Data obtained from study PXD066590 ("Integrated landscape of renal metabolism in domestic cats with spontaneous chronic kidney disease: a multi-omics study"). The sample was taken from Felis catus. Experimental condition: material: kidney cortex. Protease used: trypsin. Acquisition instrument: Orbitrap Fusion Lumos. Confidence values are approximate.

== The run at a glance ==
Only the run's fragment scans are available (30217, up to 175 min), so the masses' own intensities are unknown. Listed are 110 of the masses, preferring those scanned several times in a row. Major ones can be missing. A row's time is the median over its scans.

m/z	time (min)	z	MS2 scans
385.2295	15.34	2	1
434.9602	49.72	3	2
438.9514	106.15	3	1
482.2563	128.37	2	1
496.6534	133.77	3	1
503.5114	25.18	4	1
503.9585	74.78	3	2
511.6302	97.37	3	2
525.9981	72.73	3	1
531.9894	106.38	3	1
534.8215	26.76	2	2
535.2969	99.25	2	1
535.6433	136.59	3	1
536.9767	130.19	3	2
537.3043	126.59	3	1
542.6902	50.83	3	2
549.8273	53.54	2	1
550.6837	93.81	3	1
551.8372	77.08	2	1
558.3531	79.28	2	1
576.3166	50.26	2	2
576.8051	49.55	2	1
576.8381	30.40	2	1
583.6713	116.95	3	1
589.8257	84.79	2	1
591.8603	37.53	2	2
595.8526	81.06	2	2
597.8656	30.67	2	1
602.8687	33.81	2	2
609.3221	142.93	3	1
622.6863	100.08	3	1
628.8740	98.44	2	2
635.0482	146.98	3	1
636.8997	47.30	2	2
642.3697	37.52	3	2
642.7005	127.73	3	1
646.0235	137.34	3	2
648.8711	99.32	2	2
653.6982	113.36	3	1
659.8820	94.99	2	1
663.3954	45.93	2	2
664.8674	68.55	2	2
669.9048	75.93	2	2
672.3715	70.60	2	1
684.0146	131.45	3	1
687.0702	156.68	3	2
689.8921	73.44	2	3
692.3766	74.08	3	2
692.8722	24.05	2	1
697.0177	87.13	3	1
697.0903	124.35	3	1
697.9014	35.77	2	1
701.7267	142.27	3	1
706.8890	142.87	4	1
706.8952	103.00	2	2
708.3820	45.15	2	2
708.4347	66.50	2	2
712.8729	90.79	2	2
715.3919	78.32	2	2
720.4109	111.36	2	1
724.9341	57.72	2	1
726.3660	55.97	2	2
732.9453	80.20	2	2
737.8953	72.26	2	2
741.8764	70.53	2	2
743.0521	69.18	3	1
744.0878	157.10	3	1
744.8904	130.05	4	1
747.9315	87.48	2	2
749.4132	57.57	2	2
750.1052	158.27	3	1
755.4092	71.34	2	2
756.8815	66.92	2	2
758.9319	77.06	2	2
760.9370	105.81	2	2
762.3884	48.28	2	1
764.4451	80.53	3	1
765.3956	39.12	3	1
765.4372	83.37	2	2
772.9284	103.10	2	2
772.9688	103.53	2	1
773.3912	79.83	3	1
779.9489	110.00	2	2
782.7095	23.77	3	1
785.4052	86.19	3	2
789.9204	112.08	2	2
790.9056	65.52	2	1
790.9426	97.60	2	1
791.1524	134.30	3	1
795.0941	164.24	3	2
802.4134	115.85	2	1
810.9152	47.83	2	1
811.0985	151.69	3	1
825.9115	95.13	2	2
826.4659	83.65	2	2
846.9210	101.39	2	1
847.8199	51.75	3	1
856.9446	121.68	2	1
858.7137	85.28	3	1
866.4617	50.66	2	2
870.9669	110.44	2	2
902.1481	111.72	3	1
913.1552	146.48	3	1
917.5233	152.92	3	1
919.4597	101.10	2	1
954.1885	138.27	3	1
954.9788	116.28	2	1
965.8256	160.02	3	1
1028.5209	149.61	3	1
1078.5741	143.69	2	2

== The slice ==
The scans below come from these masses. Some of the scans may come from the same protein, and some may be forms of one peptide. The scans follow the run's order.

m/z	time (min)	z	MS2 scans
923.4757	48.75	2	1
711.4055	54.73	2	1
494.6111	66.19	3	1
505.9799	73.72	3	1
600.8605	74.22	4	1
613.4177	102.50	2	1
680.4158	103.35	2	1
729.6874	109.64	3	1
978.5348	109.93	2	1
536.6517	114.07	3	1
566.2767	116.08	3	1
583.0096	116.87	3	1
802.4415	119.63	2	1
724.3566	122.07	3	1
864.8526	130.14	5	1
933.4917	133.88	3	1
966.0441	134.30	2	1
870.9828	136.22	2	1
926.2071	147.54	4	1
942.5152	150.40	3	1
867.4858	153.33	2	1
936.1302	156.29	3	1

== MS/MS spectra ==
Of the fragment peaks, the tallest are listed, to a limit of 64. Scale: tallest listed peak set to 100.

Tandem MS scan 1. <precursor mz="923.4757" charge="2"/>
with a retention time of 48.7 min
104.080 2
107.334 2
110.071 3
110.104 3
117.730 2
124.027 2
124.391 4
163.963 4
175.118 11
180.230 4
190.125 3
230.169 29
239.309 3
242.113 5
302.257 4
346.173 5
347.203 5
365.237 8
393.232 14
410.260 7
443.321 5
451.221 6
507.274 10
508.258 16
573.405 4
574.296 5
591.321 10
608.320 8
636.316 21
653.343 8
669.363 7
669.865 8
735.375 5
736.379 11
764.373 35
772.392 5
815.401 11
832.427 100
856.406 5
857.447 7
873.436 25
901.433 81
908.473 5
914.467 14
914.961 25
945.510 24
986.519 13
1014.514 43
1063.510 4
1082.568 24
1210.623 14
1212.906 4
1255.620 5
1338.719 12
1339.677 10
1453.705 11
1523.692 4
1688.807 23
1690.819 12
Interpreted peaks: 110.071 Imm-H; 175.118 y1; 230.169 cleaved tag; 242.113 internal PGS; 346.173 internal PFT; 347.203 y3; 365.237 a1; 393.232 b1; 507.274 b2; 574.296 y5-NH3; 591.321 y5; 608.320 a3; 636.316 b3; 735.375 y7; 736.379 a4; 764.373 b4; 815.401 y8-NH3; 832.427 y8; 873.436 a5; 901.433 b5; 914.467 precursor-H2O 2+; 914.961 precursor-NH3 2+; 945.510 y9; 986.519 a6; 1014.514 b6; 1082.568 y10; 1210.623 y11; 1255.620 b9; 1339.677 y12; 1453.705 y13
Peptide matches:
- [TMT6plex]-YNEQHIPGSPFTAR - 99%
From: Calponin-homology (CH) domain-containing protein (FLNA, A0ABI7VSR4)

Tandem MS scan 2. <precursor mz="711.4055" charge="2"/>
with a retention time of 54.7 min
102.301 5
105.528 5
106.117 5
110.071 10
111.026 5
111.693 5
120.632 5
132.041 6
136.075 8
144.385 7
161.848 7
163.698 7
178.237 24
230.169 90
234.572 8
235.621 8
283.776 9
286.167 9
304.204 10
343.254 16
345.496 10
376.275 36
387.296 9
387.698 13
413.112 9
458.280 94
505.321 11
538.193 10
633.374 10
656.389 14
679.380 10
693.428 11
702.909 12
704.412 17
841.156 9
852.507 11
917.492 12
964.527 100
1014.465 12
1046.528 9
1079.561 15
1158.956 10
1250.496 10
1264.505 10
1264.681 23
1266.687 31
Interpreted peaks: 136.075 Imm-Y; 230.169 cleaved tag; 343.254 b1; 376.275 y1; 458.280 b2; 505.321 y2; 633.374 y3; 704.412 y4; 917.492 b6; 964.527 y6; 1046.528 b7; 1079.561 y7
Peptide matches:
- [TMT6plex]-LDPYAQEK[TMT6plex] - 99%
From: Farnesyl pyrophosphate synthase (FDPS, A0ABI7WY04)

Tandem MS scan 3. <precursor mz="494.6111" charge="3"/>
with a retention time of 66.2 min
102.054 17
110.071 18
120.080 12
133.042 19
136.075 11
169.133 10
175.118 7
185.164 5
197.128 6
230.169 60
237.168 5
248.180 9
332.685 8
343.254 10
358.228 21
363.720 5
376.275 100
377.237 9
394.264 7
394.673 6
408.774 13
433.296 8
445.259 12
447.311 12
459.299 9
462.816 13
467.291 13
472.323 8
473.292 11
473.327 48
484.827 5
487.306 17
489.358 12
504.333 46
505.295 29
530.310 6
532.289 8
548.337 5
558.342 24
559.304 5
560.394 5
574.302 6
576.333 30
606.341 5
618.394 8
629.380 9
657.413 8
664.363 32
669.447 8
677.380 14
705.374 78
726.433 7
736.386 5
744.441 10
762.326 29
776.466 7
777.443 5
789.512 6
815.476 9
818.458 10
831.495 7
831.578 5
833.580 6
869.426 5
Interpreted peaks: 102.054 Imm-E; 120.080 Imm-F; 133.042 Imm-C(cam); 230.169 cleaved tag; 332.685 y3 2+; 376.275 y1; 377.237 b1; 487.306 y2-NH3; 504.333 y2; 505.295 b2; 548.337 a3; 559.304 b3-NH3; 576.333 b3; 664.363 y3; 677.380 a4; 705.374 b4; 777.443 y4; 818.458 b5
Peptide matches:
- [TMT6plex]-FQAELC[Carbamidomethyl]QK[TMT6plex] - 99%
From: Solute carrier organic anion transporter family member (A0ABI7XVV3)

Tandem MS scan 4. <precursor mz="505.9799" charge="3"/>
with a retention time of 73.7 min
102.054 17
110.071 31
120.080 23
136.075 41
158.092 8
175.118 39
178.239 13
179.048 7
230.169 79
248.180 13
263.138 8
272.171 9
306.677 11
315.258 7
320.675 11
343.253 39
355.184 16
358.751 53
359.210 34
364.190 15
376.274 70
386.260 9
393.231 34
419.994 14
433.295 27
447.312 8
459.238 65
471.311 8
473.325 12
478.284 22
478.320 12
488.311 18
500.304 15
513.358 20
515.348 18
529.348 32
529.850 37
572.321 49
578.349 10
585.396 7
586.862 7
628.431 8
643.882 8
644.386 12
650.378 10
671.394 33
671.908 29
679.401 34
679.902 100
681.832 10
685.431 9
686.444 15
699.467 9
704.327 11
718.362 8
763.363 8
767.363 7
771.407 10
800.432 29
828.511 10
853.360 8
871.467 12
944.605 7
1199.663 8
Interpreted peaks: 102.054 Imm-E; 158.092 y1-NH3; 175.118 y1; 230.169 cleaved tag; 358.751 y4 2+; 459.238 b2; 500.304 precursor-NH3 3+; 515.348 y2-NH3; 529.348 y7 2+; 529.850 y7 2+ isotope; 572.321 b3; 578.349 y8-NH3 2+; 586.862 y8 2+; 628.431 y3-NH3; 671.394 b4; 699.467 y4-NH3; 800.432 b5; 828.511 y5-NH3; 871.467 b6; 944.605 y6
Peptide matches:
- [TMT6plex]-NDLVEALK[TMT6plex]R - 99%
From: F-actin-capping protein subunit beta (CAPZB, A0ABI7ZEQ1)

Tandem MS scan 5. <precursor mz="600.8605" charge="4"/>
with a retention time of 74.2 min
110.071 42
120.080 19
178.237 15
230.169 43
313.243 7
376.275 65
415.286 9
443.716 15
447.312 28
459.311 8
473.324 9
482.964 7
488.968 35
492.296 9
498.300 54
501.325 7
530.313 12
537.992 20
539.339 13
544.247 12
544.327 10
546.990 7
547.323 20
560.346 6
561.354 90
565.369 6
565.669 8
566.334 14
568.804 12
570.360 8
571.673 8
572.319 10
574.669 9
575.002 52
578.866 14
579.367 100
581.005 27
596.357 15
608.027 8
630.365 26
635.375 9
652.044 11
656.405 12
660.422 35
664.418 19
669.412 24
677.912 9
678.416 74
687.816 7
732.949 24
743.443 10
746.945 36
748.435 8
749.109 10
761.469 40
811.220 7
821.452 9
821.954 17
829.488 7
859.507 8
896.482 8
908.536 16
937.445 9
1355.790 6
Interpreted peaks: 110.071 Imm-H; 120.080 Imm-F; 230.169 cleaved tag; 376.275 y1; 415.286 internal GK[TMT6plex]; 447.312 y2; 473.324 a3; 498.300 b10 3+; 501.325 b3; 544.327 y3-NH3; 547.323 b11 3+; 561.354 y3; 570.360 b7-H2O 2+; 579.367 b7 2+; 581.005 b12 3+; 596.357 precursor-H2O 4+; 630.365 b4; 652.044 b14 3+; 660.422 y4; 669.412 b9-H2O 2+; 678.416 b9 2+; 743.443 b5; 746.945 b10 2+; 761.469 y5; 829.488 y11 2+; 908.536 y6
Peptide matches:
- [TMT6plex]-TGIELGK[TMT6plex]PTHFTVNAK[TMT6plex] - 99%
From: Calponin-homology (CH) domain-containing protein (FLNA, A0ABI7VSR4)

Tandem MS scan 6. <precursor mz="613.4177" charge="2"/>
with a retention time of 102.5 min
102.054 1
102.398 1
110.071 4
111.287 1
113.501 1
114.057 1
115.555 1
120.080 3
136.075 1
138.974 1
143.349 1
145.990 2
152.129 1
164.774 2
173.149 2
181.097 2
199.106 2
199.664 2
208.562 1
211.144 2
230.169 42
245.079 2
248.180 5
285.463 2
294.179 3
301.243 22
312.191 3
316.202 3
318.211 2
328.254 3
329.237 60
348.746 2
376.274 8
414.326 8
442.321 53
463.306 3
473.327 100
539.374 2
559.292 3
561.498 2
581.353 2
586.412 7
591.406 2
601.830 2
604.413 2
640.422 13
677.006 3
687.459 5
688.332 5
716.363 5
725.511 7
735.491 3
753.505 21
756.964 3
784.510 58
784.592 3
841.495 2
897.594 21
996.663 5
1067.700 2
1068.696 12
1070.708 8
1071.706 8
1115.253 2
Interpreted peaks: 181.097 internal PT-H2O; 199.106 internal PT; 211.144 internal LP; 230.169 cleaved tag; 294.179 internal LPT-H2O; 301.243 a1; 312.191 internal LPT; 329.237 b1; 376.274 y1; 414.326 a2; 442.321 b2; 473.327 y2; 539.374 b3; 586.412 y3; 604.413 precursor-H2O 2+; 640.422 b4; 687.459 y4; 725.511 a5; 735.491 b5-H2O; 753.505 b5; 784.510 y5; 897.594 y6
Peptide matches:
- [TMT6plex]-VLPTIPK[TMT6plex] - 99%
From: Coatomer subunit beta' (COPB2, A0ABI7XSD1)

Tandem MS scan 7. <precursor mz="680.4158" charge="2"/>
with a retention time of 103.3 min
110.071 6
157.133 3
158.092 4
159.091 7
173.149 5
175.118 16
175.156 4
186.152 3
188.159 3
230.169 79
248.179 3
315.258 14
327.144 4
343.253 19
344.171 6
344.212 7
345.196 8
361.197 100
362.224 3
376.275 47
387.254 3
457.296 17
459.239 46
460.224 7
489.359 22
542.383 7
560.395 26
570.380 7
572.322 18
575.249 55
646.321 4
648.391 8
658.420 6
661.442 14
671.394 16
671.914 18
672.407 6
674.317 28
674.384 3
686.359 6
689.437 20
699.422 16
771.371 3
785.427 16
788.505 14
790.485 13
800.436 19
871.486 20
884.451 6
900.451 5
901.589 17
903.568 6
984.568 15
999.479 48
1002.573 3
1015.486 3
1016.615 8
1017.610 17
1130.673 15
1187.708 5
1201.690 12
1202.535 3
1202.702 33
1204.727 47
Relative to scan 4, the neutral mass is about 156.10 Da lighter. The peaks in common include that scan's b2, b3, b4 and b5. Moved by the same mass: scan 4's y6 to 788.505 (y5 here).
Interpreted peaks: 230.169 cleaved tag; 344.212 b1; 376.275 y1; 459.239 b2; 489.359 y2; 542.383 y3-H2O; 560.395 y3; 572.322 b3; 671.394 b4; 672.407 y4-NH3; 689.437 y4; 788.505 y5; 800.436 b5; 901.589 y6; 1016.615 y7
Peptide matches:
- [TMT6plex]-NDLVEALK[TMT6plex] - 99%
From: F-actin-capping protein subunit beta (CAPZB, A0ABI7ZEQ1)
Looks chimeric with: [TMT6plex]-DDDVPLDWR/2 at m/z 680.34, with 175.118 y1; 361.197 y2; 460.224 b2; 575.249 b3; 674.317 b4; 686.359 y5; 771.371 b5; 785.427 y6; 884.451 b6; 900.451 y7; 999.479 b7; 1015.486 y8

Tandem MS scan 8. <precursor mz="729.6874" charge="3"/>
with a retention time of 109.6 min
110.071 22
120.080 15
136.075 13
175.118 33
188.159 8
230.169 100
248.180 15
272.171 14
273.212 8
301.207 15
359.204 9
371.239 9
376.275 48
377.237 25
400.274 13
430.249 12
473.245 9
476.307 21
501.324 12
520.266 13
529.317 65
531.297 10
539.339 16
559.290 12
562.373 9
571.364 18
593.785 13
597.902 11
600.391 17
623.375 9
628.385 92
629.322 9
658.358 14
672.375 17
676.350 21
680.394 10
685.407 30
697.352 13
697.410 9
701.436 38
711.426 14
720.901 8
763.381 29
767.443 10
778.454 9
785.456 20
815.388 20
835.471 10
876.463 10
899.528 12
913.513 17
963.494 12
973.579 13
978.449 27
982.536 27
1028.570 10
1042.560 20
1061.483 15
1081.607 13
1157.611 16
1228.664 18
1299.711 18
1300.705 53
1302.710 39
Interpreted peaks: 136.075 Imm-Y; 175.118 y1; 230.169 cleaved tag; 272.171 y2; 371.239 y3; 629.322 y5; 676.350 b4; 763.381 b5; 815.388 y7; 876.463 b6; 963.494 b7; 978.449 y8; 1061.483 y9-CH4SO
Peptide matches:
- [TMT6plex]-EGPYSISVM[Oxidation]YGEEEVPR - 99%
From: Calponin-homology (CH) domain-containing protein (FLNA, A0ABI7VSR4)

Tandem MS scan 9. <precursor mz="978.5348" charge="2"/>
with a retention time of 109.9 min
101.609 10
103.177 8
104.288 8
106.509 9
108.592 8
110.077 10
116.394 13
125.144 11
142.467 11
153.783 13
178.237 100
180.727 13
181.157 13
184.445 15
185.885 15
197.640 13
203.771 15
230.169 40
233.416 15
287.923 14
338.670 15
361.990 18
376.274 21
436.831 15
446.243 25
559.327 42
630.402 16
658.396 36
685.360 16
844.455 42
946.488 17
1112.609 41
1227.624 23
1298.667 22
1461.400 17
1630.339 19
Interpreted peaks: 230.169 cleaved tag; 446.243 b2; 559.327 b3; 630.402 a4; 658.396 b4; 685.360 y6; 844.455 b6; 1112.609 y10; 1227.624 y11; 1298.667 y12
Peptide matches:
- [TMT6plex]-SELVAN[Deamidated]NVTLPVGEQR - 90%
From: Thymopoietin (TMPO, A0ABI7Z6B9)

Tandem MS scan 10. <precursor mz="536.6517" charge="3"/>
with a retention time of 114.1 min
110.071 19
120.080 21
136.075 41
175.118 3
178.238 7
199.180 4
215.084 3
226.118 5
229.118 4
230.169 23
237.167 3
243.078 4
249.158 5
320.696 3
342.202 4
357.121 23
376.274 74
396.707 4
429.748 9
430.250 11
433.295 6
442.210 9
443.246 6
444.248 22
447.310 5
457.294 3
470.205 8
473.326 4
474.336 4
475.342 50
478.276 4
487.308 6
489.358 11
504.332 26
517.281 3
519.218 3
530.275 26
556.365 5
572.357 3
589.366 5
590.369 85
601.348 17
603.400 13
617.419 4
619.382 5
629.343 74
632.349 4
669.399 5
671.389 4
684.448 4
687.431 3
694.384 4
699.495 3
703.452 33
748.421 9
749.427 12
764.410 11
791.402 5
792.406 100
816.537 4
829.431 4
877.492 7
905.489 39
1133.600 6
Interpreted peaks: 136.075 Imm-Y; 229.118 internal ID; 230.169 cleaved tag; 342.202 internal LID; 376.274 y1; 475.342 y2; 530.275 b3; 572.357 y3-H2O; 590.369 y3; 601.348 a4; 629.343 b4; 703.452 y4; 764.410 a5; 792.406 b5; 816.537 y5; 877.492 a6; 905.489 b6; 1133.600 b8
Peptide matches:
- [TMT6plex]-ENGVYLIDVK[TMT6plex] - 99%
From: Calponin-homology (CH) domain-containing protein (FLNA, A0ABI7VSR4)

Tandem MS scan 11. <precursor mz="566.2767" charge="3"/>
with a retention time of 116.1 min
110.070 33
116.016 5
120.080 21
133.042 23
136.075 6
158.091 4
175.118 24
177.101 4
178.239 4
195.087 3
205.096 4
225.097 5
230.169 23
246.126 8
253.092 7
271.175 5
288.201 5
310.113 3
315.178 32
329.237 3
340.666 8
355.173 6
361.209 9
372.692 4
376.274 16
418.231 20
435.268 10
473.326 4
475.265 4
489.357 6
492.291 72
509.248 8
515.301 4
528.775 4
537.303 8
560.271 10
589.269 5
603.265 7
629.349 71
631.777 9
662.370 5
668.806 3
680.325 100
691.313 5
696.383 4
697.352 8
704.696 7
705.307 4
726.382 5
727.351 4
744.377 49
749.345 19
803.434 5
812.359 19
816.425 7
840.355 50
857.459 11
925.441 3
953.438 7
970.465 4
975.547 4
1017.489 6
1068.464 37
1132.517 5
Interpreted peaks: 110.070 Imm-H; 120.080 Imm-F; 133.042 Imm-C(cam); 158.091 y1-NH3; 175.118 y1; 177.101 internal GF-CO; 195.087 internal HG; 205.096 internal GF; 225.097 internal DH-CO; 230.169 cleaved tag; 253.092 internal DH; 271.175 y2-NH3; 288.201 y2; 310.113 internal DHG; 315.178 y5 2+; 361.209 b1; 372.692 y6 2+; 418.231 b2; 435.268 y3; 475.265 y4-NH3; 492.291 y4; 509.248 y8 2+; 537.303 a3; 560.271 precursor-H2O 3+; 603.265 b8 2+; 629.349 y5; 631.777 b9 2+; 668.806 y11 2+; 680.325 b4; 705.307 b10 2+; 727.351 y6-NH3; 744.377 y6; 812.359 a5; 840.355 b5; 857.459 y7; 925.441 a6; 953.438 b6; 1017.489 y8; 1068.464 b7; 1132.517 y9
Peptide matches:
- [TMT6plex]-MGFDC[Carbamidomethyl]IDHGFLR - 99%
From: Acyl-coenzyme A oxidase (ACOX2, A0ABI7YSE2)

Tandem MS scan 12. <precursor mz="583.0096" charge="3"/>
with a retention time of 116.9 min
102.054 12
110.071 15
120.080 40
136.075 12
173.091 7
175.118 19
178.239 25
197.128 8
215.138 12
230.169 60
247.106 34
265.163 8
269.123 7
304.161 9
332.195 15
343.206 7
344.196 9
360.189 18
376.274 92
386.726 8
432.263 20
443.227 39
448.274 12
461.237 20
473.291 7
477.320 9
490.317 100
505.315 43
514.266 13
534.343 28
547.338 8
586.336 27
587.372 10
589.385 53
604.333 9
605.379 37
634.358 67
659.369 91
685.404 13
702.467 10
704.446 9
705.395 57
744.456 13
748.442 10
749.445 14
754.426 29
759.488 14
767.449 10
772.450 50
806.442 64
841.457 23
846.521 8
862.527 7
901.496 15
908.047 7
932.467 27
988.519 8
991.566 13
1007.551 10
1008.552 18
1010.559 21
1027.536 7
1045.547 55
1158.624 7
Interpreted peaks: 102.054 Imm-E; 120.080 Imm-F; 230.169 cleaved tag; 376.274 y1; 448.274 b2; 473.291 y2-NH3; 490.317 y2; 589.385 y3; 659.369 b5; 702.467 y4; 744.456 a6; 759.488 y5; 772.450 b6; 846.521 y6; 901.496 b7; 988.519 b8; 1027.536 b9-H2O; 1045.547 b9; 1158.624 b10
Peptide matches:
- [TMT6plex]-AFGPGLESGLVNK[TMT6plex] - 99%
From: a variant or close relative of Calponin-homology (CH) domain-containing protein (FLNA, A0ABI7VSR4)
Looks chimeric with: [TMT6plex]-LGGEVSC[Carbamidomethyl]LVAGTK[TMT6plex]/3 at m/z 583.67, with 477.320 y2; 534.343 y3; 586.336 b4; 605.379 y4; 685.404 b5; 704.446 y5; 932.467 b7

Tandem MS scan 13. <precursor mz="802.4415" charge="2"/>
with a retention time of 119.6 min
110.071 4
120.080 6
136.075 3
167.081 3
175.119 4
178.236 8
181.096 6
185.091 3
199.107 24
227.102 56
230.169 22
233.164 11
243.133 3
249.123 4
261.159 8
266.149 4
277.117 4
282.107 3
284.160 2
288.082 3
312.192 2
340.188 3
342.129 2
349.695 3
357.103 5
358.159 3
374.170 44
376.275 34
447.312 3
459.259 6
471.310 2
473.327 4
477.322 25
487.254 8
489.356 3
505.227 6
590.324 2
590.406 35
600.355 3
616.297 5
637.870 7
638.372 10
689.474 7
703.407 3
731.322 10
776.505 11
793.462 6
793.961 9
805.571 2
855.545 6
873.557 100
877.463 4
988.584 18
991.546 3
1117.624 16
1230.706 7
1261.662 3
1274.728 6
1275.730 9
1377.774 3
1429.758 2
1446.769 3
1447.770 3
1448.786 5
Interpreted peaks: 120.080 Imm-F; 167.081 internal PS-H2O; 185.091 internal PS; 199.107 a2; 227.102 b2; 230.169 cleaved tag; 233.164 internal FL-CO; 243.133 internal LE; 249.123 internal EF-CO; 261.159 internal FL; 266.149 internal PSV-H2O; 277.117 internal EF; 284.160 internal PSV; 342.129 internal EDP; 358.159 internal LED; 374.170 b3; 376.275 y1; 459.259 a4; 477.322 y2; 487.254 b4; 505.227 internal FLED; 590.406 y3; 616.297 b5; 689.474 y4; 731.322 b6; 776.505 y5; 855.545 y6-H2O; 873.557 y6; 988.584 y7; 1117.624 y8; 1230.706 y9; 1377.774 y10
Peptide matches:
- PEFLEDPSVLTK[TMT6plex] - 99%
From: Thymopoietin (TMPO, A0ABI7Z6B9)

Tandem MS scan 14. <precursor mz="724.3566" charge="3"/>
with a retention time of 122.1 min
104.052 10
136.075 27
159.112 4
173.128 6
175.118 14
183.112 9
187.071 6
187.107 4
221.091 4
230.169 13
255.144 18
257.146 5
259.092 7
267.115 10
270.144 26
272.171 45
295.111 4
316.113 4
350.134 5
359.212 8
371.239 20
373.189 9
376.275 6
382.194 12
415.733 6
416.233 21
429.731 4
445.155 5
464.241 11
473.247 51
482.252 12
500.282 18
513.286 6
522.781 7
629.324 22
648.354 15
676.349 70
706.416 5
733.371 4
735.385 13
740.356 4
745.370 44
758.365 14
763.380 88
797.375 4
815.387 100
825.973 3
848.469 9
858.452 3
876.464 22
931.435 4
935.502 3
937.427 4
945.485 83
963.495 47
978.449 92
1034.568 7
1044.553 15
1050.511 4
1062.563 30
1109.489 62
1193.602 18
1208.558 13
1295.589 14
Compared with scan 8, the neutral mass is about 15.99 Da lighter. Recurring here: that scan's b6, b7, y1, y2, y3, y5, y7 and y8.
Interpreted peaks: 104.052 Imm-M; 136.075 Imm-Y; 159.112 internal SV-CO; 175.118 y1; 187.071 internal GE; 187.107 internal SV; 221.091 internal YG; 230.169 cleaved tag; 255.144 y2-NH3; 259.092 internal EE; 267.115 internal MY-CO; 272.171 y2; 295.111 internal MY; 316.113 internal GEE; 350.134 internal YGE; 359.212 b1; 371.239 y3; 416.233 b2; 445.155 internal GEEE; 500.282 y4; 513.286 b3; 629.324 y5; 648.354 a4; 676.349 b4; 735.385 a5; 740.356 y6-H2O; 745.370 b5-H2O; 758.365 y6; 763.380 b5; 797.375 y7-H2O; 815.387 y7; 848.469 a6; 858.452 b6-H2O; 876.464 b6; 935.502 a7; 945.485 b7-H2O; 963.495 b7; 978.449 y8; 1034.568 a8; 1044.553 b8-H2O; 1062.563 b8; 1109.489 y9; 1193.602 b9; 1208.558 y10; 1295.589 y11
Peptide matches:
- [TMT6plex]-EGPYSISVMYGEEEVPR - 99%
From: Calponin-homology (CH) domain-containing protein (FLNA, A0ABI7VSR4)

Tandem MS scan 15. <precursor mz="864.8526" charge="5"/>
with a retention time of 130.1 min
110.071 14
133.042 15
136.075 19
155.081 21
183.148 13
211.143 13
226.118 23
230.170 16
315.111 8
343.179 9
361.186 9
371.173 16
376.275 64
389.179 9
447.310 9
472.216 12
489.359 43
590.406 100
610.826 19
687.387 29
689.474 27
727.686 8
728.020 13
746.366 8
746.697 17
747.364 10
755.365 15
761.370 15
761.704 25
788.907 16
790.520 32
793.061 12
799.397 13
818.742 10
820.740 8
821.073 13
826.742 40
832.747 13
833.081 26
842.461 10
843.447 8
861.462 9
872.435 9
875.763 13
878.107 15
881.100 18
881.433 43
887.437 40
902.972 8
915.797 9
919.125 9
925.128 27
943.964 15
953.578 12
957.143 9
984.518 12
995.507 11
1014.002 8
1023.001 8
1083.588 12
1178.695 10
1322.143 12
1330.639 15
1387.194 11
Interpreted peaks: 110.071 Imm-H; 133.042 Imm-C(cam); 136.075 Imm-Y; 155.081 internal PG; 183.148 internal LP-CO; 211.143 internal LP; 226.118 internal PGA; 230.170 cleaved tag; 315.111 internal C[Carbamidomethyl]PG; 371.173 internal PLC[Carbamidomethyl]; 376.275 y1; 389.179 internal PGAY; 489.359 y2; 590.406 y3; 610.826 b10 2+; 687.387 b5; 689.474 y4; 727.686 b19 3+; 728.020 b19 3+ isotope; 761.370 b20 3+; 761.704 b20 3+ isotope; 788.907 b13 2+; 790.520 y5; 832.747 b22 3+; 833.081 b22 3+ isotope; 953.578 y6; 957.143 b25 3+; 984.518 b8; 1083.588 b9; 1178.695 y9
Peptide matches:
- [TMT6plex]-SEAGLPAEVHIQDHGDGTHTITYIPLC[Carbamidomethyl]PGAYTVTIK[TMT6plex] - 90%
From: Calponin-homology (CH) domain-containing protein (FLNA, A0ABI7VSR4)

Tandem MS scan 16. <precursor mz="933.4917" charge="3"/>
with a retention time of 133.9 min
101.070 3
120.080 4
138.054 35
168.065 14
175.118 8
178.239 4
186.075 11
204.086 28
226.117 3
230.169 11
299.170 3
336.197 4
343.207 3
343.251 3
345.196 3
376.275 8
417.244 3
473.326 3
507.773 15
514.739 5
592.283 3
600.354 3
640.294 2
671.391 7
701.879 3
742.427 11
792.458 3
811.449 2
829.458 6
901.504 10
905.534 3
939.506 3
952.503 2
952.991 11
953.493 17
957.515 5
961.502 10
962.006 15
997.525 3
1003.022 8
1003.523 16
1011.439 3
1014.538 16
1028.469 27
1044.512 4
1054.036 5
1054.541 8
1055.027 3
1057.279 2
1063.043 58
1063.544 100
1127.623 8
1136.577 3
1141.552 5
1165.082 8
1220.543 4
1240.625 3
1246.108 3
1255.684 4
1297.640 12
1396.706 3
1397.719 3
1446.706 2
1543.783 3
Interpreted peaks: 101.070 Imm-Q; 120.080 Imm-F; 175.118 y1; 230.169 cleaved tag; 299.170 internal QGL; 343.207 y3; 343.251 b1; 514.739 y8 2+; 600.354 b3; 640.294 y5; 671.391 b4; 742.427 b5; 811.449 b6-H2O; 829.458 b6; 939.506 b7-H2O; 957.515 b7; 1011.439 y8-NH3; 1014.538 b8; 1028.469 y8; 1127.623 b9; 1141.552 y9; 1240.625 y10; 1255.684 b10; 1297.640 y11; 1396.706 y12; 1397.719 y12 isotope; 1543.783 y13
Peptide matches:
- [TMT6plex]-IQEAASQGLQFVGVIPQYHC[Carbamidomethyl]PAR - 99%
From: Raftlin, lipid raft linker 1 (RFTN1, A0ABI7YM21)

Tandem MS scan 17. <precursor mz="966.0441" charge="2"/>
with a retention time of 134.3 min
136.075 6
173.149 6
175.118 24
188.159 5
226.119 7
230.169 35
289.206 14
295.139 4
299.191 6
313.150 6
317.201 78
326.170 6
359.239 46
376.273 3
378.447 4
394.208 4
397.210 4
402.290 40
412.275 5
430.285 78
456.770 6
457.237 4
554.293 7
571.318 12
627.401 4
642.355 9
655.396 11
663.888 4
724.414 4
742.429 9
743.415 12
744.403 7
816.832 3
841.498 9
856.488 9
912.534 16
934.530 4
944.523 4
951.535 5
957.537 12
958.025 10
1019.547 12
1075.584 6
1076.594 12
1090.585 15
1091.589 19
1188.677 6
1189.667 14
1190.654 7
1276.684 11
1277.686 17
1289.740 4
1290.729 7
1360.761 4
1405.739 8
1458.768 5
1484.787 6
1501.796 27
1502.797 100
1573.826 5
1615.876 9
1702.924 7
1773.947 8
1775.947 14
Interpreted peaks: 136.075 Imm-Y; 175.118 y1; 226.119 internal PQ; 230.169 cleaved tag; 289.206 a1; 295.139 internal PQS-H2O; 313.150 internal PQS; 317.201 b1; 326.170 internal PDL; 359.239 y3; 397.210 internal APDL; 402.290 a2; 412.275 b2-H2O; 430.285 b2; 457.237 y4-NH3; 554.293 y5-NH3; 571.318 y5; 627.401 a4; 642.355 y6; 655.396 b4; 724.414 b5-H2O; 742.429 b5; 841.498 b6; 856.488 y8; 912.534 b7; 957.537 precursor-NH3 2+; 1019.547 y9; 1090.585 y10; 1091.589 y10 isotope; 1188.677 b9; 1276.684 y12; 1277.686 y12 isotope; 1360.761 b11; 1501.796 y14
Peptide matches:
- [TMT6plex]-SLPQSVAYLTAPDLAR - 99%
From: Acyl-coenzyme A oxidase (ACOX2, A0ABI7YSE2)

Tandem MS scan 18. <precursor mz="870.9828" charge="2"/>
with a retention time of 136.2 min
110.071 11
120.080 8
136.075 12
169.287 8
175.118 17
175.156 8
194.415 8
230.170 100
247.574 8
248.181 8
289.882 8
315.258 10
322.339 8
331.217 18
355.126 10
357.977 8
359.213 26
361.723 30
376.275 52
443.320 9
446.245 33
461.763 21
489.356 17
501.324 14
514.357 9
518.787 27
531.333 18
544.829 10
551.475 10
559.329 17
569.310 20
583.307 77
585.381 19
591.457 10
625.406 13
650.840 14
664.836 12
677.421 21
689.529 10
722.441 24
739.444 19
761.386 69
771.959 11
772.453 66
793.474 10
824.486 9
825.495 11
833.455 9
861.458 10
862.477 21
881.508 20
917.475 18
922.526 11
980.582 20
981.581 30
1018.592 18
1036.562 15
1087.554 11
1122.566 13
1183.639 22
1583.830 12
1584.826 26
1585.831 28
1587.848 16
Interpreted peaks: 120.080 Imm-F; 230.170 cleaved tag; 331.217 a1; 359.213 b1; 376.275 y1; 446.245 b2; 489.356 y2; 531.333 a3; 559.329 b3; 583.307 y9-NH3 2+; 677.421 y4; 761.386 b5; 824.486 y5; 862.477 precursor-NH3 2+; 881.508 y6; 917.475 b7; 980.582 y7
Peptide matches:
- [TMT6plex]-ESISDVGFGMLK[TMT6plex] - 99%
From: Alkylglycerone-phosphate synthase (AGPS, A0ABI7ZJI6)

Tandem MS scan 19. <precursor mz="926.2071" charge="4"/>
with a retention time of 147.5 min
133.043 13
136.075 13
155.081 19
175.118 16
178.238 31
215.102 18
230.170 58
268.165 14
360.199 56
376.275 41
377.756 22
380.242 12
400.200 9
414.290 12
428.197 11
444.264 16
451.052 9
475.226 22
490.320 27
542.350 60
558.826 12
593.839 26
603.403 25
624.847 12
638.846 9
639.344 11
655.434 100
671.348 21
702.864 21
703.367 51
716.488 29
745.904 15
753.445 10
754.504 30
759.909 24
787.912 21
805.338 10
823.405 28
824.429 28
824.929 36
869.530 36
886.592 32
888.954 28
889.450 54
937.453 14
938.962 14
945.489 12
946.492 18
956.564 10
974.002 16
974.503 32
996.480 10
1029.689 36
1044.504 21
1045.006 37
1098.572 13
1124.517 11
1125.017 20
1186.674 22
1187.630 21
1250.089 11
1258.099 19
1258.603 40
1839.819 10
Interpreted peaks: 133.043 Imm-C(cam); 175.118 y1; 230.170 cleaved tag; 268.165 internal PGL; 360.199 y3; 414.290 b2; 428.197 internal PGLC[Carbamidomethyl]; 475.226 y4; 542.350 b4; 593.839 y9 2+; 655.434 b5; 671.348 y6; 754.504 b6; 787.912 y12 2+; 869.530 b7; 956.564 b8; 1044.504 y16 2+; 1045.006 y16 2+ isotope; 1098.572 b9-H2O; 1124.517 y17 2+; 1125.017 y17 2+ isotope; 1186.674 y9; 1187.630 b10; 1258.099 y20 2+; 1258.603 y20 2+ isotope
Peptide matches:
- [TMT6plex]-ALGALVDSC[Carbamidomethyl]APGLC[Carbamidomethyl]PDWDSWDASK[TMT6plex]PVN[Deamidated]NAR - 98%
From: Calponin-homology (CH) domain-containing protein (FLNA, A0ABI7VSR4)

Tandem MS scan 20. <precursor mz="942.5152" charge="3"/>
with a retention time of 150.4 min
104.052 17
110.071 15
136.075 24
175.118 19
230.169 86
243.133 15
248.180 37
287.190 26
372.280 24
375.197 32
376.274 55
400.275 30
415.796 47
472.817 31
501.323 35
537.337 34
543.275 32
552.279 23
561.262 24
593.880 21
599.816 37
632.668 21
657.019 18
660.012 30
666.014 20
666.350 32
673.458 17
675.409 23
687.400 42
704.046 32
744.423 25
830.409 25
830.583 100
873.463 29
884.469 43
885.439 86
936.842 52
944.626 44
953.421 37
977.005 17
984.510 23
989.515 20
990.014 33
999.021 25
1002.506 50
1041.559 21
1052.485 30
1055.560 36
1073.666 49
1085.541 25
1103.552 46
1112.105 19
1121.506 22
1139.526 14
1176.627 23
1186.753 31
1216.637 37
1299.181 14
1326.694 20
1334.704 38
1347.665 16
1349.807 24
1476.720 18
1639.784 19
Interpreted peaks: 104.052 Imm-M; 136.075 Imm-Y; 230.169 cleaved tag; 243.133 internal LE; 287.190 b1; 372.280 a2; 376.274 y1; 400.275 b2; 415.796 y3 2+; 472.817 y4 2+; 501.323 b3; 537.337 y5 2+; 593.880 y6 2+; 675.409 y7 2+; 687.400 b4; 744.423 b5; 830.583 y3; 873.463 b6; 936.842 precursor-NH3 3+; 944.626 y4; 1002.506 b7; 1041.559 y13 2+; 1073.666 y5; 1085.541 b8-H2O; 1103.552 b8; 1186.753 y6; 1216.637 b9; 1347.665 b10; 1349.807 y7; 1476.720 b11; 1639.784 b12
Peptide matches:
- [TMT6plex]-GITWGEETLMEYLENPK[TMT6plex]K[TMT6plex] - 99%
From: Cytochrome c domain-containing protein (CYCS, M3X7H4)

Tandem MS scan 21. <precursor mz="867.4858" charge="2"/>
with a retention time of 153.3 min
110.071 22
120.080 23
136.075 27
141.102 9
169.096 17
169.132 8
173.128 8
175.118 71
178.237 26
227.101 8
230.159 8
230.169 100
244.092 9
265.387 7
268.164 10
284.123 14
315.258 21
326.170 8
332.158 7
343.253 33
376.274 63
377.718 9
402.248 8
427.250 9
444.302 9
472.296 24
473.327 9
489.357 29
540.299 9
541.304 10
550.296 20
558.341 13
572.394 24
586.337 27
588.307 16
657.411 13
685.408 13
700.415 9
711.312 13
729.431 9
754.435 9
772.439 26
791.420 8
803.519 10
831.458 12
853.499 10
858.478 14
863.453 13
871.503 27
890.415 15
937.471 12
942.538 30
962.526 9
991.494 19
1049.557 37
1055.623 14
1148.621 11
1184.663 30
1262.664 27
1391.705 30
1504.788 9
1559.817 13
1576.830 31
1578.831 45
Interpreted peaks: 120.080 Imm-F; 175.118 y1; 230.169 cleaved tag; 244.092 internal EN; 315.258 a1; 343.253 b1; 444.302 a2; 472.296 b2; 550.296 y4; 558.341 a3; 586.337 b3; 657.411 a4; 685.408 b4; 754.435 b5-H2O; 772.439 b5; 853.499 b6-H2O; 858.478 precursor-H2O 2+; 863.453 y7; 871.503 b6; 942.538 b7; 962.526 y8; 1049.557 y9; 1055.623 b8; 1148.621 y10; 1184.663 b9; 1262.664 y11; 1391.705 y12
Peptide matches:
- [TMT6plex]-LENVSVALEFLDR - 99%
From: Calponin-homology (CH) domain-containing protein (FLNA, A0ABI7VSR4)

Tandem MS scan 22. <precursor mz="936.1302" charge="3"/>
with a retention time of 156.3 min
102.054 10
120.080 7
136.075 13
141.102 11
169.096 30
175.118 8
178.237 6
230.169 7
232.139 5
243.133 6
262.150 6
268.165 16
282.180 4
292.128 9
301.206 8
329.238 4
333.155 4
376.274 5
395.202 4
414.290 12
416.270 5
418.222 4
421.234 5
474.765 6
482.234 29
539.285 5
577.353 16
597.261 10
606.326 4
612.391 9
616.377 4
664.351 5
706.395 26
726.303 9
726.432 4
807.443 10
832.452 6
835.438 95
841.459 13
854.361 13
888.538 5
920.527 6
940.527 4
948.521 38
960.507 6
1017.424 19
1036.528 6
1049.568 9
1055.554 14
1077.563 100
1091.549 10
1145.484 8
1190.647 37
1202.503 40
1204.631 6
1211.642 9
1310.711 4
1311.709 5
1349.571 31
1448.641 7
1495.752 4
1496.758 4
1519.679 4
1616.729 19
Interpreted peaks: 102.054 Imm-E; 120.080 Imm-F; 136.075 Imm-Y; 141.102 internal PA-CO; 169.096 internal PA; 175.118 y1; 230.169 cleaved tag; 232.139 y2; 243.133 internal EL; 268.165 internal PAV; 282.180 internal LPA; 292.128 internal QY; 301.206 b1; 333.155 internal FGQ; 395.202 y3; 414.290 b2; 482.234 y4; 577.353 b3; 597.261 y5; 706.395 b4; 726.303 y6; 807.443 a5; 835.438 b5; 854.361 y7; 920.527 a6; 948.521 b6; 1017.424 y8; 1049.568 a7; 1077.563 b7; 1145.484 y9; 1190.647 b8; 1202.503 y10; 1349.571 y11; 1448.641 y12; 1519.679 y13; 1616.729 y14
Peptide matches:
- [TMT6plex]-ALYEELELPAVFGQYQEDSYGR - 99%
From: Farnesyl pyrophosphate synthase (FDPS, A0ABI7WY04)
Looks chimeric with: [TMT6plex]-VSPVNDVDVGVYQLMQSEQLLSR/3 at m/z 935.83, with 262.150 y2; 416.270 b2; 612.391 b4; 616.377 y5; 726.432 b5; 832.452 y7; 841.459 b6; 940.527 b7; 960.507 y8; 1055.554 b8; 1091.549 y9; 1204.631 y10; 1211.642 b10; 1310.711 b11; 1495.752 y12

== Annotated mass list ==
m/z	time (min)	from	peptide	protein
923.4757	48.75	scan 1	[TMT6plex]-YNEQHIPGSPFTAR	FLNA
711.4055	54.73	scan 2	[TMT6plex]-LDPYAQEK[TMT6plex]	FDPS
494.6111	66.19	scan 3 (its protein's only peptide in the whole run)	[TMT6plex]-FQAELC[Carbamidomethyl]QK[TMT6plex]	Solute carrier organic anion transporter family member (A0ABI7XVV3) (rests on one peptide)
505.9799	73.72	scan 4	[TMT6plex]-NDLVEALK[TMT6plex]R	CAPZB
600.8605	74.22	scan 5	[TMT6plex]-TGIELGK[TMT6plex]PTHFTVNAK[TMT6plex]	FLNA
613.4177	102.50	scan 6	[TMT6plex]-VLPTIPK[TMT6plex]	COPB2
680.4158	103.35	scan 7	[TMT6plex]-NDLVEALK[TMT6plex]	CAPZB
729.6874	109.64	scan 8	[TMT6plex]-EGPYSISVM[Oxidation]YGEEEVPR	FLNA
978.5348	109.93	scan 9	[TMT6plex]-SELVAN[Deamidated]NVTLPVGEQR	TMPO
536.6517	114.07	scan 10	[TMT6plex]-ENGVYLIDVK[TMT6plex]	FLNA
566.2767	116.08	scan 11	[TMT6plex]-MGFDC[Carbamidomethyl]IDHGFLR	ACOX2
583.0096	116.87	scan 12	[TMT6plex]-AFGPGLESGLVNK[TMT6plex]	a variant or close relative of FLNA
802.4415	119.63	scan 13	PEFLEDPSVLTK[TMT6plex]	TMPO
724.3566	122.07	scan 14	[TMT6plex]-EGPYSISVMYGEEEVPR	FLNA
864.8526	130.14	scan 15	[TMT6plex]-SEAGLPAEVHIQDHGDGTHTITYIPLC[Carbamidomethyl]PGAYTVTIK[TMT6plex]	FLNA
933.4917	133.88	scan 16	[TMT6plex]-IQEAASQGLQFVGVIPQYHC[Carbamidomethyl]PAR	RFTN1
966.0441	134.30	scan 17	[TMT6plex]-SLPQSVAYLTAPDLAR	ACOX2
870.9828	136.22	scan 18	[TMT6plex]-ESISDVGFGMLK[TMT6plex]	AGPS
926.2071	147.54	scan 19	[TMT6plex]-ALGALVDSC[Carbamidomethyl]APGLC[Carbamidomethyl]PDWDSWDASK[TMT6plex]PVN[Deamidated]NAR	FLNA
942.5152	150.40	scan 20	[TMT6plex]-GITWGEETLMEYLENPK[TMT6plex]K[TMT6plex]	CYCS
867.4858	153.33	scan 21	[TMT6plex]-LENVSVALEFLDR	FLNA
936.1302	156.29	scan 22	[TMT6plex]-ALYEELELPAVFGQYQEDSYGR	FDPS

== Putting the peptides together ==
- Scans 1, 5, 8, 10, 12, 14, 15, 19 and 21: 8 peptides of Calponin-homology (CH) domain-containing protein (FLNA, A0ABI7VSR4) or of its close relatives.
- Scans 2 and 22: 2 peptides of Farnesyl pyrophosphate synthase (FDPS, A0ABI7WY04). These scans cover residues 193-200 and 489-510 of its 539 residues.
- Scans 4 and 7: 2 peptides of F-actin-capping protein subunit beta (CAPZB, A0ABI7ZEQ1). These scans cover residues 289-297 of its 301 residues.
- Scans 9 and 13: 2 peptides of Thymopoietin (TMPO, A0ABI7Z6B9). These scans cover residues 2-13 and 18-33 of its 414 residues.
- Scans 11 and 17: 2 peptides of Acyl-coenzyme A oxidase (ACOX2, A0ABI7YSE2). These scans cover residues 245-256 and 469-484 of its 681 residues.